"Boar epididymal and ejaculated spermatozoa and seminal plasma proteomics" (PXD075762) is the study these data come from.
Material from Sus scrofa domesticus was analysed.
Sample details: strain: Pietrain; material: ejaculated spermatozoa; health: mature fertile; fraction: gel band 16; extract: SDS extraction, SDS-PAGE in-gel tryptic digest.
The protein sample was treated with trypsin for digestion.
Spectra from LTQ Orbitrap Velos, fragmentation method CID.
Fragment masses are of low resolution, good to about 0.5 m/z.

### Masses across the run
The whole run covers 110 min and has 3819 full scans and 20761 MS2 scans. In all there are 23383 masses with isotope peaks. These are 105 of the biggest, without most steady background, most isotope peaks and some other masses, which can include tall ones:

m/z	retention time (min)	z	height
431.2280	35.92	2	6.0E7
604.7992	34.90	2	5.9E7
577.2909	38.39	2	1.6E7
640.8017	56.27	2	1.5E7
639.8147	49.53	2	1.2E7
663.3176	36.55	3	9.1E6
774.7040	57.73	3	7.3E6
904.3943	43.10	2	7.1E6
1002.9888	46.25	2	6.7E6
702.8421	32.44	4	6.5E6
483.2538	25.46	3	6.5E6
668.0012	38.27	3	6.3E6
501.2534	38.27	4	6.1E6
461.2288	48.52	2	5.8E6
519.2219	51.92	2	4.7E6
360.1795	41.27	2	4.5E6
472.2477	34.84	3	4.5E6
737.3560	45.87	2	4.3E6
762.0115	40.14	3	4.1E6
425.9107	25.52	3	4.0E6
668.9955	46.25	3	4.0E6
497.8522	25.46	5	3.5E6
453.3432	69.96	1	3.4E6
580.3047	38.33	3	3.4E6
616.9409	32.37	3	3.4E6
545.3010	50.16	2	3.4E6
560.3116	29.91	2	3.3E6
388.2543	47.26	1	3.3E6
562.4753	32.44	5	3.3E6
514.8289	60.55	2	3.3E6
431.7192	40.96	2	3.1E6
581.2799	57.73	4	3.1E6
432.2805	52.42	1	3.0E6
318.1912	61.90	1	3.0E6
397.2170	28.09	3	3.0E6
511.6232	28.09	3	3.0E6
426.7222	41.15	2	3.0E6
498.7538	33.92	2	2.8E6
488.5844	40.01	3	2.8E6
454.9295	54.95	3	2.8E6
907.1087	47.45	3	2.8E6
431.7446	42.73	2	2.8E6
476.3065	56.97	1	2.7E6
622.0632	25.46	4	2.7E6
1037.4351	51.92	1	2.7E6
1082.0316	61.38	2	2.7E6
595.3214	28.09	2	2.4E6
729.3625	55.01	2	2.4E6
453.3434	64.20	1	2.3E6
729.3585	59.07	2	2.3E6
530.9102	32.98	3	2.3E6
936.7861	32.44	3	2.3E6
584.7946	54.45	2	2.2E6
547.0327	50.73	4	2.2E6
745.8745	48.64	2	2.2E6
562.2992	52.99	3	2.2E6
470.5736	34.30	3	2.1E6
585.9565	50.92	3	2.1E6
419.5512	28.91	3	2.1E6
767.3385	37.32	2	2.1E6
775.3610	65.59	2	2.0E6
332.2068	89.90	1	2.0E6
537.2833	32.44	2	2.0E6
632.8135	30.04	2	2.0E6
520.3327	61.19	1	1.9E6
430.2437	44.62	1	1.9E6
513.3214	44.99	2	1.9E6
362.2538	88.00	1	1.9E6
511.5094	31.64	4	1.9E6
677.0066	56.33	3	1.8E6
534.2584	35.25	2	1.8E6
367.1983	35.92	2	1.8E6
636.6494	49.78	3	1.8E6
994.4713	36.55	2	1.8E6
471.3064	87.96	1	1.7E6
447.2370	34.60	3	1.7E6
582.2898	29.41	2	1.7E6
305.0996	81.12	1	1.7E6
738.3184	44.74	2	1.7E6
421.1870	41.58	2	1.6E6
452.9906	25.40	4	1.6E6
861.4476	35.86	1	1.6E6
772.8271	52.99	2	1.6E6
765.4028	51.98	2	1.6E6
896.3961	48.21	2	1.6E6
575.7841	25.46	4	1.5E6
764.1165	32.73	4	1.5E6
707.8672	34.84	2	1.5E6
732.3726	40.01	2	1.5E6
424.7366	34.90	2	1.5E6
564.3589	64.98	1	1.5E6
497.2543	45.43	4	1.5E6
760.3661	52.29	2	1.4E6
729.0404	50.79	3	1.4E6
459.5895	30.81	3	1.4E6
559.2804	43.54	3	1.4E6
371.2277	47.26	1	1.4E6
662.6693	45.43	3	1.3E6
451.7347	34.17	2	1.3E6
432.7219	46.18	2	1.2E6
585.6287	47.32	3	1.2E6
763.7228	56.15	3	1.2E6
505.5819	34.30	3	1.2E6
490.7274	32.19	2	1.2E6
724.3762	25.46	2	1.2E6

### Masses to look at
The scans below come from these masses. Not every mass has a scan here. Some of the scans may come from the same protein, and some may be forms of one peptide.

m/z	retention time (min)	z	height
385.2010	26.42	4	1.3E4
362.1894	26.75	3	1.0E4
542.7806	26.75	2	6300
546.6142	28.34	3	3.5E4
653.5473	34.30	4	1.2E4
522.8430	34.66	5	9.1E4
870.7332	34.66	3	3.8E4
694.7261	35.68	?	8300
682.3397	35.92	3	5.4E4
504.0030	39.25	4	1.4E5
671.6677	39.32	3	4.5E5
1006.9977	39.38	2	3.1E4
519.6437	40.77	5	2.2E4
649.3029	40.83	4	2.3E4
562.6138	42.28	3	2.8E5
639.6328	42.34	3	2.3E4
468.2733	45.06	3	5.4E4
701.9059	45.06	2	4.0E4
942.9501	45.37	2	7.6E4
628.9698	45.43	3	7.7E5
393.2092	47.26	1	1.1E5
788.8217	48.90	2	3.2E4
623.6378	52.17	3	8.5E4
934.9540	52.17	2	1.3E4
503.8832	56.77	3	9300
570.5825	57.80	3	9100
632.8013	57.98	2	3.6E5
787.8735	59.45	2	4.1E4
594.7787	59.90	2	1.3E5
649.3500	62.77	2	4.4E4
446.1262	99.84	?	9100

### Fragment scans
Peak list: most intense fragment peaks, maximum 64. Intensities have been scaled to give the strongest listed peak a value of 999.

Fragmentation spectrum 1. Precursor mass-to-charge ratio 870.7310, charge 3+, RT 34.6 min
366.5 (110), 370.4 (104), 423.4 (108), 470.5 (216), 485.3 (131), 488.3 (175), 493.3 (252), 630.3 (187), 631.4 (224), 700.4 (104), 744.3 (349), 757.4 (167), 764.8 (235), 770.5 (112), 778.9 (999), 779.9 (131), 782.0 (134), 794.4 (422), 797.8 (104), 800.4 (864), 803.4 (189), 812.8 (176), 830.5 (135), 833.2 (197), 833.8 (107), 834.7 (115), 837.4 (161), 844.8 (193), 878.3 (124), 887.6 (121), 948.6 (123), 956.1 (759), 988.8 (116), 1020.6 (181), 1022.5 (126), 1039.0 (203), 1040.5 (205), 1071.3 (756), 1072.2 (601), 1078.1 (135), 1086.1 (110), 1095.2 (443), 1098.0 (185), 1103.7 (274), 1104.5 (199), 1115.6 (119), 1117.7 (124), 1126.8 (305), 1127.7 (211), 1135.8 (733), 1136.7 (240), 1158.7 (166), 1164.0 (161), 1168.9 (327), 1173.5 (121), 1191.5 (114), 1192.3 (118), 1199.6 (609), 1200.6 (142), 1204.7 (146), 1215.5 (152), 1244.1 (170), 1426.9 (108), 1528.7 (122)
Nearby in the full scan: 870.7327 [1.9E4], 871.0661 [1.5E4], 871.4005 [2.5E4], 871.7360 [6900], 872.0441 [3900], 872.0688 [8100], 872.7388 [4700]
Fragment ions:
m/z 800.4: y19+++
m/z 956.1: y15++
m/z 1071.3: y17++
m/z 1135.8: y18++
m/z 1199.6: y19++
m/z 744.3: y6+
m/z 1126.8: y18-H2O++
m/z 493.3: y4+
m/z 470.5: b4+
m/z 1040.5: y8-H2O+
m/z 803.4: b19+++
m/z 630.3: y5+
m/z 1020.6: y16++
m/z 757.4: b7+
m/z 887.6: b8-NH3+
m/z 1115.6: y9+
m/z 700.4: b6+
Best match: IVKETEGM(+15.99)NYWQGWKNHC(+57.02)EGK
Estimated probability: 0.60
Lower-ranked matches: IVKETEGMNYW(+15.99)QGWKNHC(+57.02)EGK 0.10
The peaks do not settle the modification site.
From: Lysozyme-like protein 1 (LOC100517051, A0A8D0UA14), if the peptide is right

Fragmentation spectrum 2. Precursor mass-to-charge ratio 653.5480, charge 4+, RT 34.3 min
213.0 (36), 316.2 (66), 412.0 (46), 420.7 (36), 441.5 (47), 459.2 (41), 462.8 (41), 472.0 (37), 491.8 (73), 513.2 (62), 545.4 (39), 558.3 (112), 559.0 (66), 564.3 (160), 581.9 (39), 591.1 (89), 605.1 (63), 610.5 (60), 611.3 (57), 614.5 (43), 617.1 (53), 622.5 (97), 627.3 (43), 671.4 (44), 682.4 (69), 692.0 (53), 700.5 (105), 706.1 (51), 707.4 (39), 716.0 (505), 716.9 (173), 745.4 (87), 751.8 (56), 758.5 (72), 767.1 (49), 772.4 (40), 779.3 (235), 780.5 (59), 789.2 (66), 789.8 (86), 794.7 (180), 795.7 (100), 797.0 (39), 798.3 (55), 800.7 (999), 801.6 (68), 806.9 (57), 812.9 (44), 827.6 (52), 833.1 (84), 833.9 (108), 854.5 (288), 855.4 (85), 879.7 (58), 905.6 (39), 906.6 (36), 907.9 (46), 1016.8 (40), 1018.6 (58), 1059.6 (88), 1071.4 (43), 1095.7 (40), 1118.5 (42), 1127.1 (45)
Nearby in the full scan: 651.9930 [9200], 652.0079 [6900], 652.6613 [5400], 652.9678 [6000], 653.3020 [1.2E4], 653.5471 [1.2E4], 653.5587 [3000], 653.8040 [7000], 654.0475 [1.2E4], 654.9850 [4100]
Fragment ions:
m/z 800.7: y19+++
m/z 716.0: y11++
m/z 854.5: y13++
m/z 794.7: y19-H2O+++
m/z 564.3: y13-H2O+++ or y13-NH3+++
m/z 700.5: b6+
m/z 1059.6: y8+
m/z 745.4: y6+
m/z 1018.6: b9+
Best match: IVKETEGM(+15.99)NYWQGWKN(+0.98)HC(+57.02)EGK
Estimated probability: 0.70
Lower-ranked matches: IVKETEGM(+15.99)NYWQ(+0.98)GWKNHC(+57.02)EGK 0.15
The peaks do not settle the modification site.
From: Lysozyme-like protein 1 (LOC100517051, A0A8D0UA14)

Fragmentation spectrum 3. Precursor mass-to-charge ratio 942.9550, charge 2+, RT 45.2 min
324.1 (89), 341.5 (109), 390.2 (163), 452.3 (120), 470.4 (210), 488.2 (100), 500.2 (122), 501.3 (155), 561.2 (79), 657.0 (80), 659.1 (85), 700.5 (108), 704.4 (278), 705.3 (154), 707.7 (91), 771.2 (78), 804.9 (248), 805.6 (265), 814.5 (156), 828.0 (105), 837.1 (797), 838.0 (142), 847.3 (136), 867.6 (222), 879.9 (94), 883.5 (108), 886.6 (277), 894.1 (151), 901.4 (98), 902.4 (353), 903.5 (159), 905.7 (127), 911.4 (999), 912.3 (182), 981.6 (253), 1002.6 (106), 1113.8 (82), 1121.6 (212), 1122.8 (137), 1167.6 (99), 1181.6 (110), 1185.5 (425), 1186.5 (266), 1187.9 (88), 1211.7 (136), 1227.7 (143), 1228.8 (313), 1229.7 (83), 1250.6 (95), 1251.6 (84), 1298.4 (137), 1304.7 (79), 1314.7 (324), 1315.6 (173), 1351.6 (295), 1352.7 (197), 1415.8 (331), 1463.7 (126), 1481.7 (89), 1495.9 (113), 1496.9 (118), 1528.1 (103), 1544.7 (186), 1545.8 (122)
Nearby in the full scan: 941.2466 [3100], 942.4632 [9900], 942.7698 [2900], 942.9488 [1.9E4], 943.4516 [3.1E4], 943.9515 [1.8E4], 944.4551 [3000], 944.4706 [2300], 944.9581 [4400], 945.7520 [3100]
Fragment ions:
m/z 837.1: y13++
m/z 1185.5: y9+
m/z 1415.8: y11+
m/z 1314.7: y10+
m/z 704.4: y5+
m/z 886.6: b8-H2O+ or y14++
m/z 1186.5: y9+ isotope
m/z 981.6: y7+
m/z 867.6: y6+
m/z 470.4: b4+
m/z 1544.7: y12+
m/z 1315.6: y10+ isotope
m/z 390.2: y3+
m/z 705.3: y5+ isotope
m/z 1545.8: y12+ isotope
m/z 452.3: b4-H2O+
m/z 1496.9: b12+ isotope
m/z 1495.9: b12+
m/z 1181.6: b10+
m/z 341.5: b3+
m/z 700.5: b6+
Best match: IVKETEGM(+15.99)NYWQGWK
Estimated probability: 0.99
From: Lysozyme-like protein 1 (LOC100517051, A0A8D0UA14)

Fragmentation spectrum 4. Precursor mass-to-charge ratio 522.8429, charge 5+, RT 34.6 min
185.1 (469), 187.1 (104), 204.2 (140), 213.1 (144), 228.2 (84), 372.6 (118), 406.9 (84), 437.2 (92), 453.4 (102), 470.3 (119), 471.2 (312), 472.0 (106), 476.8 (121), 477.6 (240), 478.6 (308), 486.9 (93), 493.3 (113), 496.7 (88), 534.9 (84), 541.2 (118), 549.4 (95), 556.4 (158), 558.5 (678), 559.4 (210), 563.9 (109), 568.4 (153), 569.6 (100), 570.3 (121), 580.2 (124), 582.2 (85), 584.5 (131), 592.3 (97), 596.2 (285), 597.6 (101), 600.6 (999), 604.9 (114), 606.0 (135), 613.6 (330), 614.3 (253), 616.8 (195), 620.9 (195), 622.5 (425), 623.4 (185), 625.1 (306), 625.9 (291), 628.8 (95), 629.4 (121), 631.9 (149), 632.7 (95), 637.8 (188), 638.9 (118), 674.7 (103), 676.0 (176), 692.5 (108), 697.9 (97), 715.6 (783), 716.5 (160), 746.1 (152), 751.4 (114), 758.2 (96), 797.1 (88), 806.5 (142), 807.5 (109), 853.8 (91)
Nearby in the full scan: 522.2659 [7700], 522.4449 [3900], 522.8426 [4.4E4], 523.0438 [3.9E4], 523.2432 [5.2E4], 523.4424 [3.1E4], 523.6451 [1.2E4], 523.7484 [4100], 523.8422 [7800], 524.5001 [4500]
Fragment ions:
m/z 715.6: y11++
m/z 558.5: y9++
m/z 185.1: a2+
m/z 622.5: y10++
m/z 213.1: b2+
m/z 204.2: y2+
m/z 470.3: b4+
m/z 493.3: y4+
m/z 853.8: y13++
m/z 797.1: y12++
Best match: IVKETEGM(+15.99)NYWQGWKNHC(+57.02)EGK
Estimated probability: 0.99
From: Lysozyme-like protein 1 (LOC100517051, A0A8D0UA14)

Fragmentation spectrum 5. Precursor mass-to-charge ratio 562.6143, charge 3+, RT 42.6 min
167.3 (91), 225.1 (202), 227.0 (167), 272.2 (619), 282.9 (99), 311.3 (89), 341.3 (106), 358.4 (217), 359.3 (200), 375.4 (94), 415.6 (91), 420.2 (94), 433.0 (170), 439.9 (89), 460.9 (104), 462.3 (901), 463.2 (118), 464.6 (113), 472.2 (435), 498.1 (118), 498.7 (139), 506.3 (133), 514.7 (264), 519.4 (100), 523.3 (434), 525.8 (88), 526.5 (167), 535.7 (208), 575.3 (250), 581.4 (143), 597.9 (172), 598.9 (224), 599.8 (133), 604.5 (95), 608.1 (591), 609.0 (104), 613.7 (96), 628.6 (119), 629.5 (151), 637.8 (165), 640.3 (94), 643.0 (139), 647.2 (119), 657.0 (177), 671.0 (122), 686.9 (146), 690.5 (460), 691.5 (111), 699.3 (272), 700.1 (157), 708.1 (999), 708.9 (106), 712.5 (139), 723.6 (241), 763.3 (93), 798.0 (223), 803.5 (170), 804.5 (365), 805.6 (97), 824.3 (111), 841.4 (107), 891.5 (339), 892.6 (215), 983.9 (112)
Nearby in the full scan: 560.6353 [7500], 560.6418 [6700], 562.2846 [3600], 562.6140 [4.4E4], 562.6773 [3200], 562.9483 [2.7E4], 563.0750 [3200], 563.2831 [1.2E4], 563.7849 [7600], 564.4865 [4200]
Fragment ions: nothing assigned
Best match: no peptide assigned

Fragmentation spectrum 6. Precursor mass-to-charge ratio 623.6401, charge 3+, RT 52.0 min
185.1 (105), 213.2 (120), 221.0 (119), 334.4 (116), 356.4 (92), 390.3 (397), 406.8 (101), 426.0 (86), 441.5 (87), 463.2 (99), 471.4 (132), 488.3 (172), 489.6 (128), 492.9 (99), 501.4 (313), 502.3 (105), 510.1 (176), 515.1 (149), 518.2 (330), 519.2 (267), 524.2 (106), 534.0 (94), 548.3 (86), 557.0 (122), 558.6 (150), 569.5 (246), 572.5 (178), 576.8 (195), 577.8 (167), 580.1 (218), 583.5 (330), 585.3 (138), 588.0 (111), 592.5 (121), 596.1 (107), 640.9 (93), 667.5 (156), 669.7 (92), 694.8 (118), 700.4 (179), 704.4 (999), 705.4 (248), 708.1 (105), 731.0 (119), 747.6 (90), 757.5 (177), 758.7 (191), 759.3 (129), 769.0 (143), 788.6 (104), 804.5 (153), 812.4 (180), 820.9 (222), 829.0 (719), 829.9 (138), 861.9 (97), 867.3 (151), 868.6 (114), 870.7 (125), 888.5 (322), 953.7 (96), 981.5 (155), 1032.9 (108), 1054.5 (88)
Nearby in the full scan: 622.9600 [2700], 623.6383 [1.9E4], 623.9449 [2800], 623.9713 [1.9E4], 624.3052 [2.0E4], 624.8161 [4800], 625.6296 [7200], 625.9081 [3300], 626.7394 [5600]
Relative to scan 3, this peptide measures about 16.00 Da lighter. Recurring here: scan 3's y3+, y5+, y6+ and y7+. Moved by the same mass, divided by the ion's charge: scan 3's y13++ to 829.0.
Fragment ions:
m/z 704.4: y5+
m/z 829.0: y13++
m/z 390.3: y3+
m/z 518.2: y4+
m/z 583.5: b10++
m/z 888.5: b8+
m/z 705.4: y5+ isotope
m/z 700.4: b6+ or y11++
m/z 757.5: b7+
m/z 667.5: b11-H2O++
m/z 981.5: y7+
m/z 867.3: y6+
m/z 769.0: b13++
m/z 585.3: y9++
m/z 557.0: y8++
m/z 213.2: b2+
m/z 861.9: b14++
Best match: IVKETEGMNYWQGWK
Estimated probability: 0.99
From: Lysozyme-like protein 1 (LOC100517051, A0A8D0UA14)

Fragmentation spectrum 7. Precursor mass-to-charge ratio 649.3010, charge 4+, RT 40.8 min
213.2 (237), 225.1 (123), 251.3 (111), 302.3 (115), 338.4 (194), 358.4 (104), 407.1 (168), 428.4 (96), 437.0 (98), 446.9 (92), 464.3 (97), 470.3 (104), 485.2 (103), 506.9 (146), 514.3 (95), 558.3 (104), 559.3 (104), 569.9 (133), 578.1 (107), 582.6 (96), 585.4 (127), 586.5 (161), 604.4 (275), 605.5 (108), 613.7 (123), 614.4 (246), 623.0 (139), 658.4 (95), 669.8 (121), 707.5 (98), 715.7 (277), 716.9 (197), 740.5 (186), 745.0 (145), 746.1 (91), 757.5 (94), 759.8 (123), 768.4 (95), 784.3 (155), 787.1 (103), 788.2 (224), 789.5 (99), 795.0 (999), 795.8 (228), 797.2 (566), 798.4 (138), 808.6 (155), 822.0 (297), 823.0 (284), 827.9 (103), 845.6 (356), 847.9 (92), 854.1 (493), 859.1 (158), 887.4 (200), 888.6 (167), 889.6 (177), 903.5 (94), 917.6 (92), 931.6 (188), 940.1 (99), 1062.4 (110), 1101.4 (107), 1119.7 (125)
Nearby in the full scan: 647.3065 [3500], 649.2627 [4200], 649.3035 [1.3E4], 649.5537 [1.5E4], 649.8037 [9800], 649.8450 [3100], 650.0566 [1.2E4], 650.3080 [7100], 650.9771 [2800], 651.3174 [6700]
Against scan 4, the neutral mass is about 16.00 Da lighter. Recurring here: that scan's b2+, b4+, y11++, y12++ and y13++.
Fragment ions:
m/z 795.0: y19+++
m/z 797.2: y12++
m/z 854.1: y13++
m/z 715.7: y11++
m/z 213.2: b2+
m/z 470.3: b4+
m/z 757.5: b7+
Best match: IVKETEGMNYWQGWKNHC(+57.02)EGK
Estimated probability: 0.95
From: Lysozyme-like protein 1 (LOC100517051, A0A8D0UA14)

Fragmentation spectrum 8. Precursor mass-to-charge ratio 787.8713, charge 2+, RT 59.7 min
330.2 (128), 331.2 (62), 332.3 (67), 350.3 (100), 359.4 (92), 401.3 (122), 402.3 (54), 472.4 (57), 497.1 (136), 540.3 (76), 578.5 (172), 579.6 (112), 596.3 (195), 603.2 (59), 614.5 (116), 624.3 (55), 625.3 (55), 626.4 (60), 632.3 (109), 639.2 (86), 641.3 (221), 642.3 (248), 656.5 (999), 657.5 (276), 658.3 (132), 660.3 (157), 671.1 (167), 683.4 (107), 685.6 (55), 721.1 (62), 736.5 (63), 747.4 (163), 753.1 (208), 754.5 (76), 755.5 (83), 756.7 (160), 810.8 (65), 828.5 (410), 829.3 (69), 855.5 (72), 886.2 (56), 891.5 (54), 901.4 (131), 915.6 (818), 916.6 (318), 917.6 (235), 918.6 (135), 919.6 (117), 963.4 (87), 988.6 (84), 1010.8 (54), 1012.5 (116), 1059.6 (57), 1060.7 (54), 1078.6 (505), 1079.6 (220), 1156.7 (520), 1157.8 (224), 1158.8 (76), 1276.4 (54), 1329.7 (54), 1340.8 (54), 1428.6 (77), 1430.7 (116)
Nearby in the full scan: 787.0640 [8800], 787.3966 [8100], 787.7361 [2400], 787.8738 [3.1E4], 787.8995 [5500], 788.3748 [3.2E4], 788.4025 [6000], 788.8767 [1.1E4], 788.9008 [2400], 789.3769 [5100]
Fragment ions:
m/z 656.5: y6+
m/z 915.6: y9+
m/z 1078.6: y10+
m/z 828.5: y8+
m/z 916.6: y9+ isotope
m/z 657.5: y6+ isotope
m/z 642.3: b5-H2O+
m/z 1079.6: y10+ isotope
m/z 671.1: y12++
m/z 747.4: b6+
m/z 660.3: b5+
m/z 497.1: b4+
m/z 901.4: b8-H2O+
m/z 632.3: a5+
m/z 350.3: b3+
m/z 359.4: y3+
m/z 1428.6: b13+
m/z 754.5: y7-NH3+
m/z 829.3: y8+ isotope
m/z 332.3: b3-H2O+
m/z 472.4: y4+
m/z 1329.7: b12+
m/z 1340.8: y12+
Best match: SFDM(+15.99)YSGDPSLLVK
Estimated probability: 0.99
From: Actin-associated protein FAM107A (FAM3D, A0A5G2R7E3)

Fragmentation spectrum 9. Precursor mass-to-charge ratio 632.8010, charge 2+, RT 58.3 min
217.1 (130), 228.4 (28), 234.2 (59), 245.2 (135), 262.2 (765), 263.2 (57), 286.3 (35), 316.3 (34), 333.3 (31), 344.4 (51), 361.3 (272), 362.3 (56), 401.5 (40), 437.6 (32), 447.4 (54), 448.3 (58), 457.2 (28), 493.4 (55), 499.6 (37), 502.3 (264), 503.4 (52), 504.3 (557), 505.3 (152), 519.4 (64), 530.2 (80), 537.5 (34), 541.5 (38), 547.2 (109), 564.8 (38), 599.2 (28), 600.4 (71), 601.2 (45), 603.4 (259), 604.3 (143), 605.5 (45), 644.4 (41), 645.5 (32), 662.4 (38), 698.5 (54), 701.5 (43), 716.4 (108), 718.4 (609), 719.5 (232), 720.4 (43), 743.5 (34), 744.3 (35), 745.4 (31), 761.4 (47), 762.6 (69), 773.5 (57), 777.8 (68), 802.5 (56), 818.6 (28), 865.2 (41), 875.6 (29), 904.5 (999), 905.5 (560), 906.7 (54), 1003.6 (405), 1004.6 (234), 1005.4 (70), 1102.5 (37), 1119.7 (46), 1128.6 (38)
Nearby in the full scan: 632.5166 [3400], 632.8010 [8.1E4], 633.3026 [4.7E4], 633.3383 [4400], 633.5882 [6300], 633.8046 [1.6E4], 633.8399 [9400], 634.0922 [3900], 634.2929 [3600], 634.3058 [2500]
Fragment ions:
m/z 904.5: y8+
m/z 262.2: b2+ or y2+
m/z 718.4: y7+
m/z 905.5: y8+ isotope
m/z 504.3: y5+
m/z 1003.6: y9+
m/z 361.3: b3+
m/z 502.3: y9++
m/z 603.4: y6+
m/z 1004.6: y9+ isotope
m/z 719.5: y7+ isotope
m/z 505.3: y5+ isotope
m/z 245.2: b2-NH3+ or y2-NH3+
m/z 547.2: b4+
m/z 530.2: b4-NH3+
m/z 519.4: a4+
m/z 234.2: a2+
m/z 362.3: b3+ isotope
m/z 447.4: y4+
m/z 761.4: b6+
m/z 644.4: b5-H2O+
m/z 662.4: b5+
m/z 743.5: b6-H2O+
m/z 333.3: a3+
m/z 875.6: b8+
m/z 818.6: b7+
Best match: FNVWDVGGQDK
Estimated probability: 0.99
From: ADP-ribosylation factor 6 (ARF6, Q007T5)

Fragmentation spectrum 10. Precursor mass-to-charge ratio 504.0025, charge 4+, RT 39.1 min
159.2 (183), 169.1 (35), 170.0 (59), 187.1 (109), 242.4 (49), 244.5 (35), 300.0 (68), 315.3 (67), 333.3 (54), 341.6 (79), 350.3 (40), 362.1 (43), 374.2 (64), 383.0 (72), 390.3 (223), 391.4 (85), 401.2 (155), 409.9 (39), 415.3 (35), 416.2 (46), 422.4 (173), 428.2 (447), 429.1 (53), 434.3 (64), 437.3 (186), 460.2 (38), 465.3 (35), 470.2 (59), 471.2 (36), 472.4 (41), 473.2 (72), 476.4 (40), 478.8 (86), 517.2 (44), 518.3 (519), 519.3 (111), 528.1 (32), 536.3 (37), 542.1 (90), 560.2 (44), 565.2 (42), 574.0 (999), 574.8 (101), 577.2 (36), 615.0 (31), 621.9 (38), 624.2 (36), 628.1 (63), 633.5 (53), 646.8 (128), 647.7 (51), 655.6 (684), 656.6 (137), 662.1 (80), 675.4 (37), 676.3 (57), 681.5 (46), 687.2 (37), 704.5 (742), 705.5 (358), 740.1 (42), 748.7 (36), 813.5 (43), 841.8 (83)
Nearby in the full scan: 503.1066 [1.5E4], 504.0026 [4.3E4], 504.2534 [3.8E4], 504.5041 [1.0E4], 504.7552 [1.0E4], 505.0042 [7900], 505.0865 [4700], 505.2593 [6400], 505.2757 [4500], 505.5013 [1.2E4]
Compared with scan 6, this peptide measures about 144.08 Da heavier. The peaks in common include that scan's y3+, y4+ and y5+. Moved by the same mass, divided by the ion's charge: scan 6's b10++ to 655.6 (b11++ here).
Fragment ions:
m/z 574.0: b10++
m/z 704.5: y5+
m/z 655.6: b11++
m/z 518.3: y4+
m/z 705.5: y5+ isotope
m/z 390.3: y3+
m/z 437.3: b11+++
m/z 159.2: immonium W
m/z 646.8: b11-H2O++ or b11-NH3++
m/z 519.3: y4+ isotope
m/z 542.1: b13+++
m/z 391.4: y3+ isotope
m/z 333.3: y2+
m/z 242.4: b2+
m/z 681.5: b6-H2O+
Best match: KIVKETEGM(+15.99)NYWQGWK
Estimated probability: 0.99
From: Lysozyme-like protein 1 (LOC100517051, A0A8D0UA14)

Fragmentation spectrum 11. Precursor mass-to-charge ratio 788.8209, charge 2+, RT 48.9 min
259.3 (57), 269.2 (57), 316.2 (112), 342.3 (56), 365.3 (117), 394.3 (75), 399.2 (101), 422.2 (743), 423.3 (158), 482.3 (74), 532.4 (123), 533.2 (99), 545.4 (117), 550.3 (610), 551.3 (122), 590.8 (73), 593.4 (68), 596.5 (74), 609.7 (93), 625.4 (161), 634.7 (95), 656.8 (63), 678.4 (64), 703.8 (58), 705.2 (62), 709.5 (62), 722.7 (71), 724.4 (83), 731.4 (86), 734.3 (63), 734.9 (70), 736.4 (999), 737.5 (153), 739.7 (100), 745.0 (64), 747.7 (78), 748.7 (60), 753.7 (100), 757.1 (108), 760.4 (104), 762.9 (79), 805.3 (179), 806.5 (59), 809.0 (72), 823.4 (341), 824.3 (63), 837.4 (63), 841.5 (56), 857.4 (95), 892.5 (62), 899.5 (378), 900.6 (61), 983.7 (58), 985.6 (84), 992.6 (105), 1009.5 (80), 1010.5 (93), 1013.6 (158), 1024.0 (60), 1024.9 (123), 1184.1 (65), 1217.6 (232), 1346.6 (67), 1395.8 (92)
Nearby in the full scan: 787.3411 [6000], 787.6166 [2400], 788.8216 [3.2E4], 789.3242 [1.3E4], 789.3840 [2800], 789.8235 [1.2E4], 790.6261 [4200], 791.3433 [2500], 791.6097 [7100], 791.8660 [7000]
Fragment ions:
m/z 736.4: y5+
m/z 422.2: y3+
m/z 550.3: y4+
m/z 899.5: y6+
m/z 823.4: b7-H2O+
m/z 1217.6: y9+
m/z 423.3: y3+ isotope
m/z 1013.6: y7+
m/z 737.5: y5+ isotope
m/z 532.4: y4-H2O+
m/z 551.3: y4+ isotope
m/z 365.3: y2+
m/z 399.2: b4-H2O+
m/z 1010.5: b8-NH3+
m/z 724.4: y11++
m/z 1009.5: b8-H2O+
m/z 1346.6: y10+
m/z 678.4: b6+
m/z 900.6: y6+ isotope
m/z 841.5: b7+
m/z 342.3: b3-H2O+
Best match: ETEGM(+15.99)NYWQGW(+31.99)K
Estimated probability: 0.90
From: Lysozyme-like protein 1 (LOC100517051, A0A8D0UA14)

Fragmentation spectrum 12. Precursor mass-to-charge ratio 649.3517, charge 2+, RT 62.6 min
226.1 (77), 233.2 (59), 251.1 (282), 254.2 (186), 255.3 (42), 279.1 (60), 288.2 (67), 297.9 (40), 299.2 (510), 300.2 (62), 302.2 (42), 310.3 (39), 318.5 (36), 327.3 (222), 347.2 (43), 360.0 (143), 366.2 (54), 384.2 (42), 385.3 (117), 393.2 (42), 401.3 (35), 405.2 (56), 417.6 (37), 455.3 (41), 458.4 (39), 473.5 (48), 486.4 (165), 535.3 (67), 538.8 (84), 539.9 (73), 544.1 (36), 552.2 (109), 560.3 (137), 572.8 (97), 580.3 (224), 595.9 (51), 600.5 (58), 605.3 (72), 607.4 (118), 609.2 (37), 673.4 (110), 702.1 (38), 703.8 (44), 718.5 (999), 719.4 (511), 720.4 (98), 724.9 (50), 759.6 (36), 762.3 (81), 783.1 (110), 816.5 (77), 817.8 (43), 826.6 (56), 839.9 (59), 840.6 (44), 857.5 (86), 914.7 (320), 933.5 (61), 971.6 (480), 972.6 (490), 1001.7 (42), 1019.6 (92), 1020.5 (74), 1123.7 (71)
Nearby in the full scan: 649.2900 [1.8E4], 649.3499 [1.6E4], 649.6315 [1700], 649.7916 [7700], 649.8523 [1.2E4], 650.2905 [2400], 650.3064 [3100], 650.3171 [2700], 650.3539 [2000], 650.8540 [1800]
Fragment ions:
m/z 718.5: y6+
m/z 719.4: y6+ isotope
m/z 299.2: a2+
m/z 971.6: y9+
m/z 914.7: y8+
m/z 580.3: b5+
m/z 327.3: b2+
m/z 486.4: y9++
m/z 360.0: y6++
m/z 1123.7: b10+
m/z 288.2: y2+
m/z 366.2: b3-H2O+
m/z 840.6: b7+
m/z 384.2: b3+
m/z 458.4: y4+
m/z 401.3: y3+
Best match: YYGPVPYGLIR
Estimated probability: 0.99
From: Mitochondrial inner membrane protease subunit (IMMP1L, A0A4X1SXC1)

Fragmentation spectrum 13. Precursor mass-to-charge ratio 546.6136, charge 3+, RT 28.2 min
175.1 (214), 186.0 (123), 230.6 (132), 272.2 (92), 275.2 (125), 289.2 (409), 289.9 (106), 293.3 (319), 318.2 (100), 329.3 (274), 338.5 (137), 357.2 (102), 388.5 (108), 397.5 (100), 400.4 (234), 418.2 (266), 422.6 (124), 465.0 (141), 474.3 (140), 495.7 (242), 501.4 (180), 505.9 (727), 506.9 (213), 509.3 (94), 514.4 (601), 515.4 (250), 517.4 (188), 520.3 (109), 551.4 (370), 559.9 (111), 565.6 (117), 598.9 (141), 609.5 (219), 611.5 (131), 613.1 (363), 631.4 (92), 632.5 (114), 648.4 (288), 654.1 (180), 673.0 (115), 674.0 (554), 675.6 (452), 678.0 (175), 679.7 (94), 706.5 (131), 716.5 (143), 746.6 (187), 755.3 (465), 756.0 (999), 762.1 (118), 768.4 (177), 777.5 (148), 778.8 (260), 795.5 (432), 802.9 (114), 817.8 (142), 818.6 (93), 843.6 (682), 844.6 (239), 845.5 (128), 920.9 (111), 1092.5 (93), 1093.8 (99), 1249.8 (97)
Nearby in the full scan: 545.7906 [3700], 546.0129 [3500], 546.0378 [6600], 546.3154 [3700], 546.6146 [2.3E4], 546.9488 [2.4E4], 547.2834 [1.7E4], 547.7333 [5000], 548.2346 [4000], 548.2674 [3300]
Fragment ions:
m/z 843.6: y7+
m/z 674.0: y11++
m/z 755.3: y12++
m/z 675.6: b11++ or y5+
m/z 795.5: b6+
m/z 289.2: y2+
m/z 648.4: b5+
m/z 418.2: y3+
m/z 844.6: y7+ isotope
m/z 609.5: y10++
m/z 175.1: y1+
m/z 746.6: y6+ or y12-H2O++
m/z 777.5: b6-H2O+
m/z 338.5: y5++
m/z 275.2: b2-NH3+
m/z 422.6: y7++
m/z 559.9: y9++
m/z 520.3: b4+
m/z 1092.5: b9+
m/z 631.4: b5-NH3+
m/z 272.2: y2-NH3+
Best match: KYEVQFPAEKENR
Estimated probability: 0.99
From: Uncharacterized protein (A0A8D1VN51)

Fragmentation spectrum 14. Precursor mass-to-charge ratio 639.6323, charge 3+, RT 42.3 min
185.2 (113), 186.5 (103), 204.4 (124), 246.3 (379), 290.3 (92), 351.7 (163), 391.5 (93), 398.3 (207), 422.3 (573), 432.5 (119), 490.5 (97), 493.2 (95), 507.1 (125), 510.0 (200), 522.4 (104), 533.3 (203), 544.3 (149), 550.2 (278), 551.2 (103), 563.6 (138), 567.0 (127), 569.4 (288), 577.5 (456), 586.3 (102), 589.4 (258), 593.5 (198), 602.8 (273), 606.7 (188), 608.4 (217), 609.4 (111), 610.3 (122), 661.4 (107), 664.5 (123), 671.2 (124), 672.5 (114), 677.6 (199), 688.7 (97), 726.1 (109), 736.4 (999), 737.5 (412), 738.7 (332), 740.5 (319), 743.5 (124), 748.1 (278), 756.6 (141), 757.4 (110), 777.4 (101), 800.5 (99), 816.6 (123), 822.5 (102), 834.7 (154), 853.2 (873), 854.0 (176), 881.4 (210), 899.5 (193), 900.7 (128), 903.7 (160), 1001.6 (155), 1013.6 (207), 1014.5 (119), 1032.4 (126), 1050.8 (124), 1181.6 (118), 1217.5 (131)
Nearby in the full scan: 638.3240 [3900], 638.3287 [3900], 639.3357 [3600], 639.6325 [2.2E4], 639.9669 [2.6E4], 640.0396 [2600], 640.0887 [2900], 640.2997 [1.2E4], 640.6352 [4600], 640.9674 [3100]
Relative to scan 3, the neutral mass is about 31.98 Da heavier. Recurring here: scan 3's b10+. Shifted by that mass: that scan's y3+ to 422.3, y5+ to 736.4, y6+ to 899.5, y7+ to 1013.6, y9+ to 1217.5.
Fragment ions:
m/z 736.4: y5+
m/z 853.2: y13++
m/z 422.3: y3+
m/z 737.5: y5+ isotope
m/z 550.2: y4+
m/z 881.4: y6-H2O+
m/z 1013.6: y7+
m/z 533.3: y4-NH3+
m/z 510.0: b9++
m/z 899.5: y6+
m/z 1217.5: y9+
m/z 900.7: y6+ isotope
m/z 1014.5: y7+ isotope
m/z 1181.6: b10+
m/z 185.2: a2+
m/z 551.2: y4+ isotope
Best match: IVKETEGM(+15.99)NYWQGW(+31.99)K
Estimated probability: 0.85
From: Lysozyme-like protein 1 (LOC100517051, A0A8D0UA14)

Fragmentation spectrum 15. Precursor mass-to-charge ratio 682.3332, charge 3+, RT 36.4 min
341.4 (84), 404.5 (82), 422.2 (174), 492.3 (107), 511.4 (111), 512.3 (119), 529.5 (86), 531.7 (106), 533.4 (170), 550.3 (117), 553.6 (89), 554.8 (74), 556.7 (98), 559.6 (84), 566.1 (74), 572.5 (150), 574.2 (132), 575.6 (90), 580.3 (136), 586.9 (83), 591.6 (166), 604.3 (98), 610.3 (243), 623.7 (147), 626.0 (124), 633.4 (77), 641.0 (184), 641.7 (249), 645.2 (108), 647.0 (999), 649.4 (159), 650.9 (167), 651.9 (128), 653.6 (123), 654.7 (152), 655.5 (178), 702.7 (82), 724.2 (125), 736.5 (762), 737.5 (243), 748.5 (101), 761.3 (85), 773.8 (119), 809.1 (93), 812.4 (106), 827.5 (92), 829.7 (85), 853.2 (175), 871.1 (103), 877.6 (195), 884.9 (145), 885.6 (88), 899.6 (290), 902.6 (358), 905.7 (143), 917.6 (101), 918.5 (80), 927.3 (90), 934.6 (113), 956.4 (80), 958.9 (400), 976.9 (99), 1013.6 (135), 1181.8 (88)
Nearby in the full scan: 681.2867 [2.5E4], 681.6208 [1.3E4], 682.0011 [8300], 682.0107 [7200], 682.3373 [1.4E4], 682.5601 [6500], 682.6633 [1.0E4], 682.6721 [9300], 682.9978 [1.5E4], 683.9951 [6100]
Compared with scan 10, the neutral mass is about 32.00 Da heavier. The peaks in common include scan 10's b10++ and b11++. Shifted by that mass: scan 10's y3+ to 422.2, y4+ to 550.3, y5+ to 736.5.
Fragment ions:
m/z 736.5: y5+
m/z 958.9: y15++
m/z 902.6: y14++
m/z 899.6: y6+
m/z 737.5: y5+ isotope
m/z 655.5: b11++
m/z 853.2: y13++
m/z 422.2: y3+
m/z 533.4: y4-NH3+
m/z 1013.6: y7+
m/z 574.2: b10++
m/z 550.3: y4+
m/z 748.5: b12++
m/z 885.6: b8+
m/z 341.4: b3+
Best match: KIVKETEGM(+15.99)NYWQGW(+31.99)K
Estimated probability: 0.85
From: Lysozyme-like protein 1 (LOC100517051, A0A8D0UA14)

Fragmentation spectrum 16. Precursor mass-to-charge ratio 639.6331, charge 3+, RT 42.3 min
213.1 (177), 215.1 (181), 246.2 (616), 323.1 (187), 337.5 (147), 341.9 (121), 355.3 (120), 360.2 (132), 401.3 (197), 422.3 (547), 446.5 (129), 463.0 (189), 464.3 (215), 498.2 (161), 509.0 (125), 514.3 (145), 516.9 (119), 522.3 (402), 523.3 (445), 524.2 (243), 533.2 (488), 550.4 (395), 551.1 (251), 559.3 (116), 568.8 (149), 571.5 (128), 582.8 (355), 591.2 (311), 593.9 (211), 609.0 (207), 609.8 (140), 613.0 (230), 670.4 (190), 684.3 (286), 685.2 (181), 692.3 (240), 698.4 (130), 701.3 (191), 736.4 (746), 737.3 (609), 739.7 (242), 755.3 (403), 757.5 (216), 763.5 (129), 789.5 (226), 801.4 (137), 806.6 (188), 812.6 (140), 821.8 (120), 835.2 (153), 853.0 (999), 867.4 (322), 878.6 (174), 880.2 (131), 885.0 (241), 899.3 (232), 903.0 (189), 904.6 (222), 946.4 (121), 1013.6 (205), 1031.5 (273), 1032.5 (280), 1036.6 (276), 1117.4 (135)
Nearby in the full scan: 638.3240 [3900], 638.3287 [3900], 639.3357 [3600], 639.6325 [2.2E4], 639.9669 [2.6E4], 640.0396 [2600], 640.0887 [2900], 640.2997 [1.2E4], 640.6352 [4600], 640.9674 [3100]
Same precursor as scan 14 and at about the same time. Shared peaks include scan 14's y3+, y4+, y5+, y6+, y7+ and y13++.
Fragment ions:
m/z 853.0: y13++
m/z 736.4: y5+
m/z 422.3: y3+
m/z 550.4: y4+
m/z 591.2: b10++
m/z 684.3: b11++
m/z 899.3: y6+
m/z 904.6: b8+
m/z 757.5: b7+
m/z 1013.6: y7+
m/z 213.1: b2+
m/z 571.5: b5+
Best match: IVKETEGM(+15.99)NYWQGW(+31.99)K
Estimated probability: 0.85
From: Lysozyme-like protein 1 (LOC100517051, A0A8D0UA14)

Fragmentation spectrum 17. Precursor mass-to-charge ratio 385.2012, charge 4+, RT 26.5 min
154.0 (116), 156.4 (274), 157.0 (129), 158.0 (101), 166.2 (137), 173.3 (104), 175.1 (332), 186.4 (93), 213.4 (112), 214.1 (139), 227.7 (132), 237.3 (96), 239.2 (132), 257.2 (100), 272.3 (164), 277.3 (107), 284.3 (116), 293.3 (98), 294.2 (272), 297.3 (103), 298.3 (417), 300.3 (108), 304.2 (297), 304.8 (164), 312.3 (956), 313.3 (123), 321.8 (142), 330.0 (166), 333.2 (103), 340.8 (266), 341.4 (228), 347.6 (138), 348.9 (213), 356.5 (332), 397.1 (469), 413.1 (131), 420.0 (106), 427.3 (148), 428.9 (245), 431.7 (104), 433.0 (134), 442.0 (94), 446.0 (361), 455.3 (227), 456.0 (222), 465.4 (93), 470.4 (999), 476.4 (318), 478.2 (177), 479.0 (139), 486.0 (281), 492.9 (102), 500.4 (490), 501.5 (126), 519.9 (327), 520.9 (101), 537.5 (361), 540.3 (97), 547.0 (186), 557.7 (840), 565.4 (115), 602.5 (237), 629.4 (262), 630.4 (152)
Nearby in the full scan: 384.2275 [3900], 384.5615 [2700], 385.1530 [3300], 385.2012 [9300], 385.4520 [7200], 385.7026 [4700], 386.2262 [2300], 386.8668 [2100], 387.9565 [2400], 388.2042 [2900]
Fragment ions:
m/z 312.3: y2+
m/z 557.7: b9++
m/z 500.4: b4+
m/z 175.1: y1+
m/z 519.9: y8++
m/z 629.4: b5+
m/z 428.9: b7++
m/z 272.3: b2+
m/z 501.5: b4+ isotope
m/z 420.0: y6++ or b7-H2O++
m/z 492.9: b8++
Best match: DRIDEARQELHR
Estimated probability: 0.99
From: ADP-ribosylation factor 6 (ARF6, Q007T5)

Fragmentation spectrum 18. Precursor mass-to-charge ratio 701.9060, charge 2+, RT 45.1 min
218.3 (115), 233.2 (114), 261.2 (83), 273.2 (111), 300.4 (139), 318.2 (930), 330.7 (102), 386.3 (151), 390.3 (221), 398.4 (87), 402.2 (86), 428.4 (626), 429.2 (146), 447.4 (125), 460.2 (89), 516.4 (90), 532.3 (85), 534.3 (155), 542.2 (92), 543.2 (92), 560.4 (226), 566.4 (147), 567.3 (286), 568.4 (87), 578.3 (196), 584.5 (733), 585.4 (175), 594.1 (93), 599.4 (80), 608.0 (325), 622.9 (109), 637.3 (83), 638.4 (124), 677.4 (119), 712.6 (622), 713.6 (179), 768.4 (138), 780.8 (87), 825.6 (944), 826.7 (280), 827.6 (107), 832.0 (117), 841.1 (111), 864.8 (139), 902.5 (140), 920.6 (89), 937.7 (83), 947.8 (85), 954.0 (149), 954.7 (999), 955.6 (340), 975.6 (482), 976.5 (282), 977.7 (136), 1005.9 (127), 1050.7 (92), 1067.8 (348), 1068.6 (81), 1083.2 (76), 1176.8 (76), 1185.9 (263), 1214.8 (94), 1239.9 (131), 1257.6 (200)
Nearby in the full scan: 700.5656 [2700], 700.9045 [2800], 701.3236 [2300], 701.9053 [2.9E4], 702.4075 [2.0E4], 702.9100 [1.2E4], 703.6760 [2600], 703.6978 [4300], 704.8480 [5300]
Fragment ions:
m/z 954.7: y8+
m/z 825.6: y7+
m/z 318.2: b3-H2O+
m/z 584.5: y5+
m/z 428.4: y4+
m/z 712.6: y6+
m/z 975.6: b8+
m/z 1067.8: y9+
m/z 955.6: y8+ isotope
m/z 608.0: y10++
m/z 976.5: b8+ isotope
m/z 826.7: y7+ isotope
m/z 1185.9: b10+
m/z 560.4: b5-H2O+
m/z 578.3: b5+
m/z 713.6: y6+ isotope
m/z 585.4: y5+ isotope
m/z 566.4: y5-H2O+
m/z 429.2: y4+ isotope
m/z 218.3: y2+
m/z 1214.8: y10+
m/z 1050.7: y9-NH3+
m/z 937.7: y8-NH3+
m/z 1068.6: y9+ isotope
Best match: STFLEIQRPLAK
Estimated probability: 0.99
From: Uncharacterized protein (A0A8D1VN51)

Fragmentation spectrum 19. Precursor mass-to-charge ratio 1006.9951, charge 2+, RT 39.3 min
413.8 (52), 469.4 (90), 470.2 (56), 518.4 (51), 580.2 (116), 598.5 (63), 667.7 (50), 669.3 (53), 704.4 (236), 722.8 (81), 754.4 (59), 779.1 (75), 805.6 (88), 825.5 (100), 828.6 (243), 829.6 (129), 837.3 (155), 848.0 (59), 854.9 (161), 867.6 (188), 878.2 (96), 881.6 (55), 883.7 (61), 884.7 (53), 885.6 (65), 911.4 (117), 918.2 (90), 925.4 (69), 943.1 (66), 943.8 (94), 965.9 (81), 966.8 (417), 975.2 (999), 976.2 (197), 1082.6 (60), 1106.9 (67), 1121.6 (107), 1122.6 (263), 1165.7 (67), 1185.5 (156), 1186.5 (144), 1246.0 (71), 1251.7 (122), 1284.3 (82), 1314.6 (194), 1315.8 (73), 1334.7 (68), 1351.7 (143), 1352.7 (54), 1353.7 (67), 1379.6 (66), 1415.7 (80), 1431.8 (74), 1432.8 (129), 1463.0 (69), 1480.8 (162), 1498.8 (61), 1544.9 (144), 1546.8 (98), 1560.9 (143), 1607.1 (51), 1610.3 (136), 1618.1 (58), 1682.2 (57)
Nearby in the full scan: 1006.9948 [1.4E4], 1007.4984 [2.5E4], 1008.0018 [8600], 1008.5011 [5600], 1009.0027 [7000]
Relative to scan 15, the neutral mass is about 32.00 Da lighter. The peaks in common include that scan's b8+. Moved by the same mass, divided by the ion's charge: that scan's y4+ to 518.4, y5+ to 704.4, y13++ to 837.3, y15++ to 943.1.
Fragment ions:
m/z 828.6: b7+
m/z 704.4: y5+
m/z 1314.6: y10+
m/z 867.6: y6+ or b8-H2O+
m/z 1185.5: y9+
m/z 837.3: y13++
m/z 1544.9: y12+
m/z 1186.5: y9+ isotope
m/z 829.6: b7+ isotope
m/z 469.4: b4+
m/z 1415.7: y11+
m/z 943.1: y15++
m/z 885.6: b8+
m/z 598.5: b5+
m/z 518.4: y4+
Best match: KIVKETEGM(+15.99)NYWQGWK
Estimated probability: 0.99
From: Lysozyme-like protein 1 (LOC100517051, A0A8D0UA14)

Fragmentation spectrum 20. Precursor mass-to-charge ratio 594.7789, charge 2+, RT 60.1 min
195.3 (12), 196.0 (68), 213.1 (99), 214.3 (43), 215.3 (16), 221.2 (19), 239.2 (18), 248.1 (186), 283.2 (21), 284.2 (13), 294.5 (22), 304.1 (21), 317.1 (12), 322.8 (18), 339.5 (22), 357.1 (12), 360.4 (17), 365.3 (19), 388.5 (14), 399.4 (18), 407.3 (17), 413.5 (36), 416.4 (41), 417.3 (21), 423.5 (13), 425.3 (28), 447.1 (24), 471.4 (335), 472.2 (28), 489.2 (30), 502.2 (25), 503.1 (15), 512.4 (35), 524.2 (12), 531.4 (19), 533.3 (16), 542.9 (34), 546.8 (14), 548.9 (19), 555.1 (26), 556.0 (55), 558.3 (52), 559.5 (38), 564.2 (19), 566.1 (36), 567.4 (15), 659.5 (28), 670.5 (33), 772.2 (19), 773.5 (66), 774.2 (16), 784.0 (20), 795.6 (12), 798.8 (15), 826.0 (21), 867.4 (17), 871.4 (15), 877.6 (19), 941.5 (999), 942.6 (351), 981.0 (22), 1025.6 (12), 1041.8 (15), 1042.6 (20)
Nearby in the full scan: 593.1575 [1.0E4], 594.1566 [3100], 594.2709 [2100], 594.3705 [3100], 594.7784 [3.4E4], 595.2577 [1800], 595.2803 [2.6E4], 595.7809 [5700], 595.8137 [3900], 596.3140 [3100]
Fragment ions:
m/z 941.5: y8+
m/z 942.6: y8+ isotope
m/z 471.4: y8++
m/z 248.1: b2+
m/z 773.5: y6+
m/z 416.4: b4+
m/z 294.5: y2+
m/z 1042.6: b9+
Best match: SC(+57.02)PANFFAFK
Estimated probability: 0.99
From: Actin-associated protein FAM107A (FAM3D, A0A5G2R7E3)

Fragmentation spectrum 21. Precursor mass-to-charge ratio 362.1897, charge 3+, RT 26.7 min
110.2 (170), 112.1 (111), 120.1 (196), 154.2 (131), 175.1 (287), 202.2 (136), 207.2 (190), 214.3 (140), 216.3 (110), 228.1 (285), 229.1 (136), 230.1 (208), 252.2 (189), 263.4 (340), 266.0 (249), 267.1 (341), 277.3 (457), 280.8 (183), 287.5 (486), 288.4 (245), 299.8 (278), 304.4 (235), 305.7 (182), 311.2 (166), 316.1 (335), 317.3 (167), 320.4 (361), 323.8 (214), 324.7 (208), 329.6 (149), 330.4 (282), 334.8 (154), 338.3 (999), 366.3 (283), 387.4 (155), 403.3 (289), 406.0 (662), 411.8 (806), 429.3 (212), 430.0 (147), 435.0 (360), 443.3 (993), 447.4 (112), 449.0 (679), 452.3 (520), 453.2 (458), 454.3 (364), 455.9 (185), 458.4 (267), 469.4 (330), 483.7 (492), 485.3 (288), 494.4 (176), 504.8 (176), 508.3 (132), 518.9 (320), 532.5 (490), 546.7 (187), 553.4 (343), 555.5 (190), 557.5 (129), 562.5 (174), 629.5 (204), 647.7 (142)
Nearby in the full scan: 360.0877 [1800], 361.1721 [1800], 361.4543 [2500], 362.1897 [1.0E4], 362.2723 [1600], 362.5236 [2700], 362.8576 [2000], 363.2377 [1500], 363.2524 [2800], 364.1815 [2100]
Fragment ions:
m/z 338.3: y2+
m/z 452.3: y3+
m/z 532.5: b4+
m/z 277.3: y4++
m/z 553.4: y4+
m/z 267.1: b4++
m/z 469.4: y7++
m/z 403.3: b3+
m/z 175.1: y1+
m/z 455.9: b7++
m/z 202.2: b3++
Best match: FRVETNYR
Estimated probability: 0.90
From: Uncharacterized protein (A0A8D1VN51)

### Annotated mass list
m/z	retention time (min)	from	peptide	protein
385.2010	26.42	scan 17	DRIDEARQELHR	ARF6
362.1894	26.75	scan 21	FRVETNYR	Uncharacterized protein (A0A8D1VN51)
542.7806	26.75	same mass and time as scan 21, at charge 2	FRVETNYR	Uncharacterized protein (A0A8D1VN51)
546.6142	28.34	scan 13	KYEVQFPAEKENR	Uncharacterized protein (A0A8D1VN51)
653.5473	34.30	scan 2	IVKETEGM(+15.99)NYWQGWKN(+0.98)HC(+57.02)EGK (site uncertain)	Lysozyme-like protein 1 (A0A8D0UA14)
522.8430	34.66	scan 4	IVKETEGM(+15.99)NYWQGWKNHC(+57.02)EGK	Lysozyme-like protein 1 (A0A8D0UA14)
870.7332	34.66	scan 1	IVKETEGM(+15.99)NYWQGWKNHC(+57.02)EGK (uncertain)	Lysozyme-like protein 1 (A0A8D0UA14), if the peptide is right
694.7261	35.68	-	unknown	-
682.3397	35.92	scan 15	KIVKETEGM(+15.99)NYWQGW(+31.99)K	Lysozyme-like protein 1 (A0A8D0UA14)
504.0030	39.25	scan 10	KIVKETEGM(+15.99)NYWQGWK	Lysozyme-like protein 1 (A0A8D0UA14)
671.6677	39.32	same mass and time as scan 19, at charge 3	KIVKETEGM(+15.99)NYWQGWK	Lysozyme-like protein 1 (A0A8D0UA14)
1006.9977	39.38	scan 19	KIVKETEGM(+15.99)NYWQGWK	Lysozyme-like protein 1 (A0A8D0UA14)
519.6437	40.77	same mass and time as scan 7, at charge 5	IVKETEGMNYWQGWKNHC(+57.02)EGK	Lysozyme-like protein 1 (A0A8D0UA14)
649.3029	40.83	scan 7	IVKETEGMNYWQGWKNHC(+57.02)EGK	Lysozyme-like protein 1 (A0A8D0UA14)
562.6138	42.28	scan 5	unknown	-
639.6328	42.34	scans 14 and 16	IVKETEGM(+15.99)NYWQGW(+31.99)K	Lysozyme-like protein 1 (A0A8D0UA14)
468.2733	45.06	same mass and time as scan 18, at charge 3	STFLEIQRPLAK	Uncharacterized protein (A0A8D1VN51)
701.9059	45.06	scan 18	STFLEIQRPLAK	Uncharacterized protein (A0A8D1VN51)
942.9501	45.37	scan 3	IVKETEGM(+15.99)NYWQGWK	Lysozyme-like protein 1 (A0A8D0UA14)
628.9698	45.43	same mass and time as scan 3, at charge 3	IVKETEGM(+15.99)NYWQGWK	Lysozyme-like protein 1 (A0A8D0UA14)
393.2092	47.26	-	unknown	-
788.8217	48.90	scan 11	ETEGM(+15.99)NYWQGW(+31.99)K	Lysozyme-like protein 1 (A0A8D0UA14)
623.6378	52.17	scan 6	IVKETEGMNYWQGWK	Lysozyme-like protein 1 (A0A8D0UA14)
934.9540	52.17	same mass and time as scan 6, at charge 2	IVKETEGMNYWQGWK	Lysozyme-like protein 1 (A0A8D0UA14)
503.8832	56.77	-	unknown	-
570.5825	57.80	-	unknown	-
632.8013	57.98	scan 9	FNVWDVGGQDK	ARF6
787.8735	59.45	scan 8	SFDM(+15.99)YSGDPSLLVK	FAM3D
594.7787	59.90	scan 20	SC(+57.02)PANFFAFK	FAM3D
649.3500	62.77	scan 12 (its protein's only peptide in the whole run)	YYGPVPYGLIR	IMMP1L (rests on one peptide)
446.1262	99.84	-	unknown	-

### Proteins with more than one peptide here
- Scans 2, 3, 4, 6, 7, 10, 11, 14, 15, 16 and 19: 4 peptides of Lysozyme-like protein 1 (LOC100517051, A0A8D0UA14). These scans cover residues 115-136 of its 148 residues. Scan 1 may belong here too.
- Scans 8 and 20: 2 peptides of Actin-associated protein FAM107A (FAM3D, A0A5G2R7E3). These scans cover residues 59-68 and 117-130 of its 359 residues.
- Scans 9 and 17: 2 peptides of ADP-ribosylation factor 6 (ARF6, Q007T5). These scans cover residues 59-69 and 94-105 of its 175 residues.
- Scans 13, 18 and 21: 3 peptides of Uncharacterized protein (A0A8D1VN51). These scans cover residues 109-120, 131-138 and 145-157 of its 216 residues.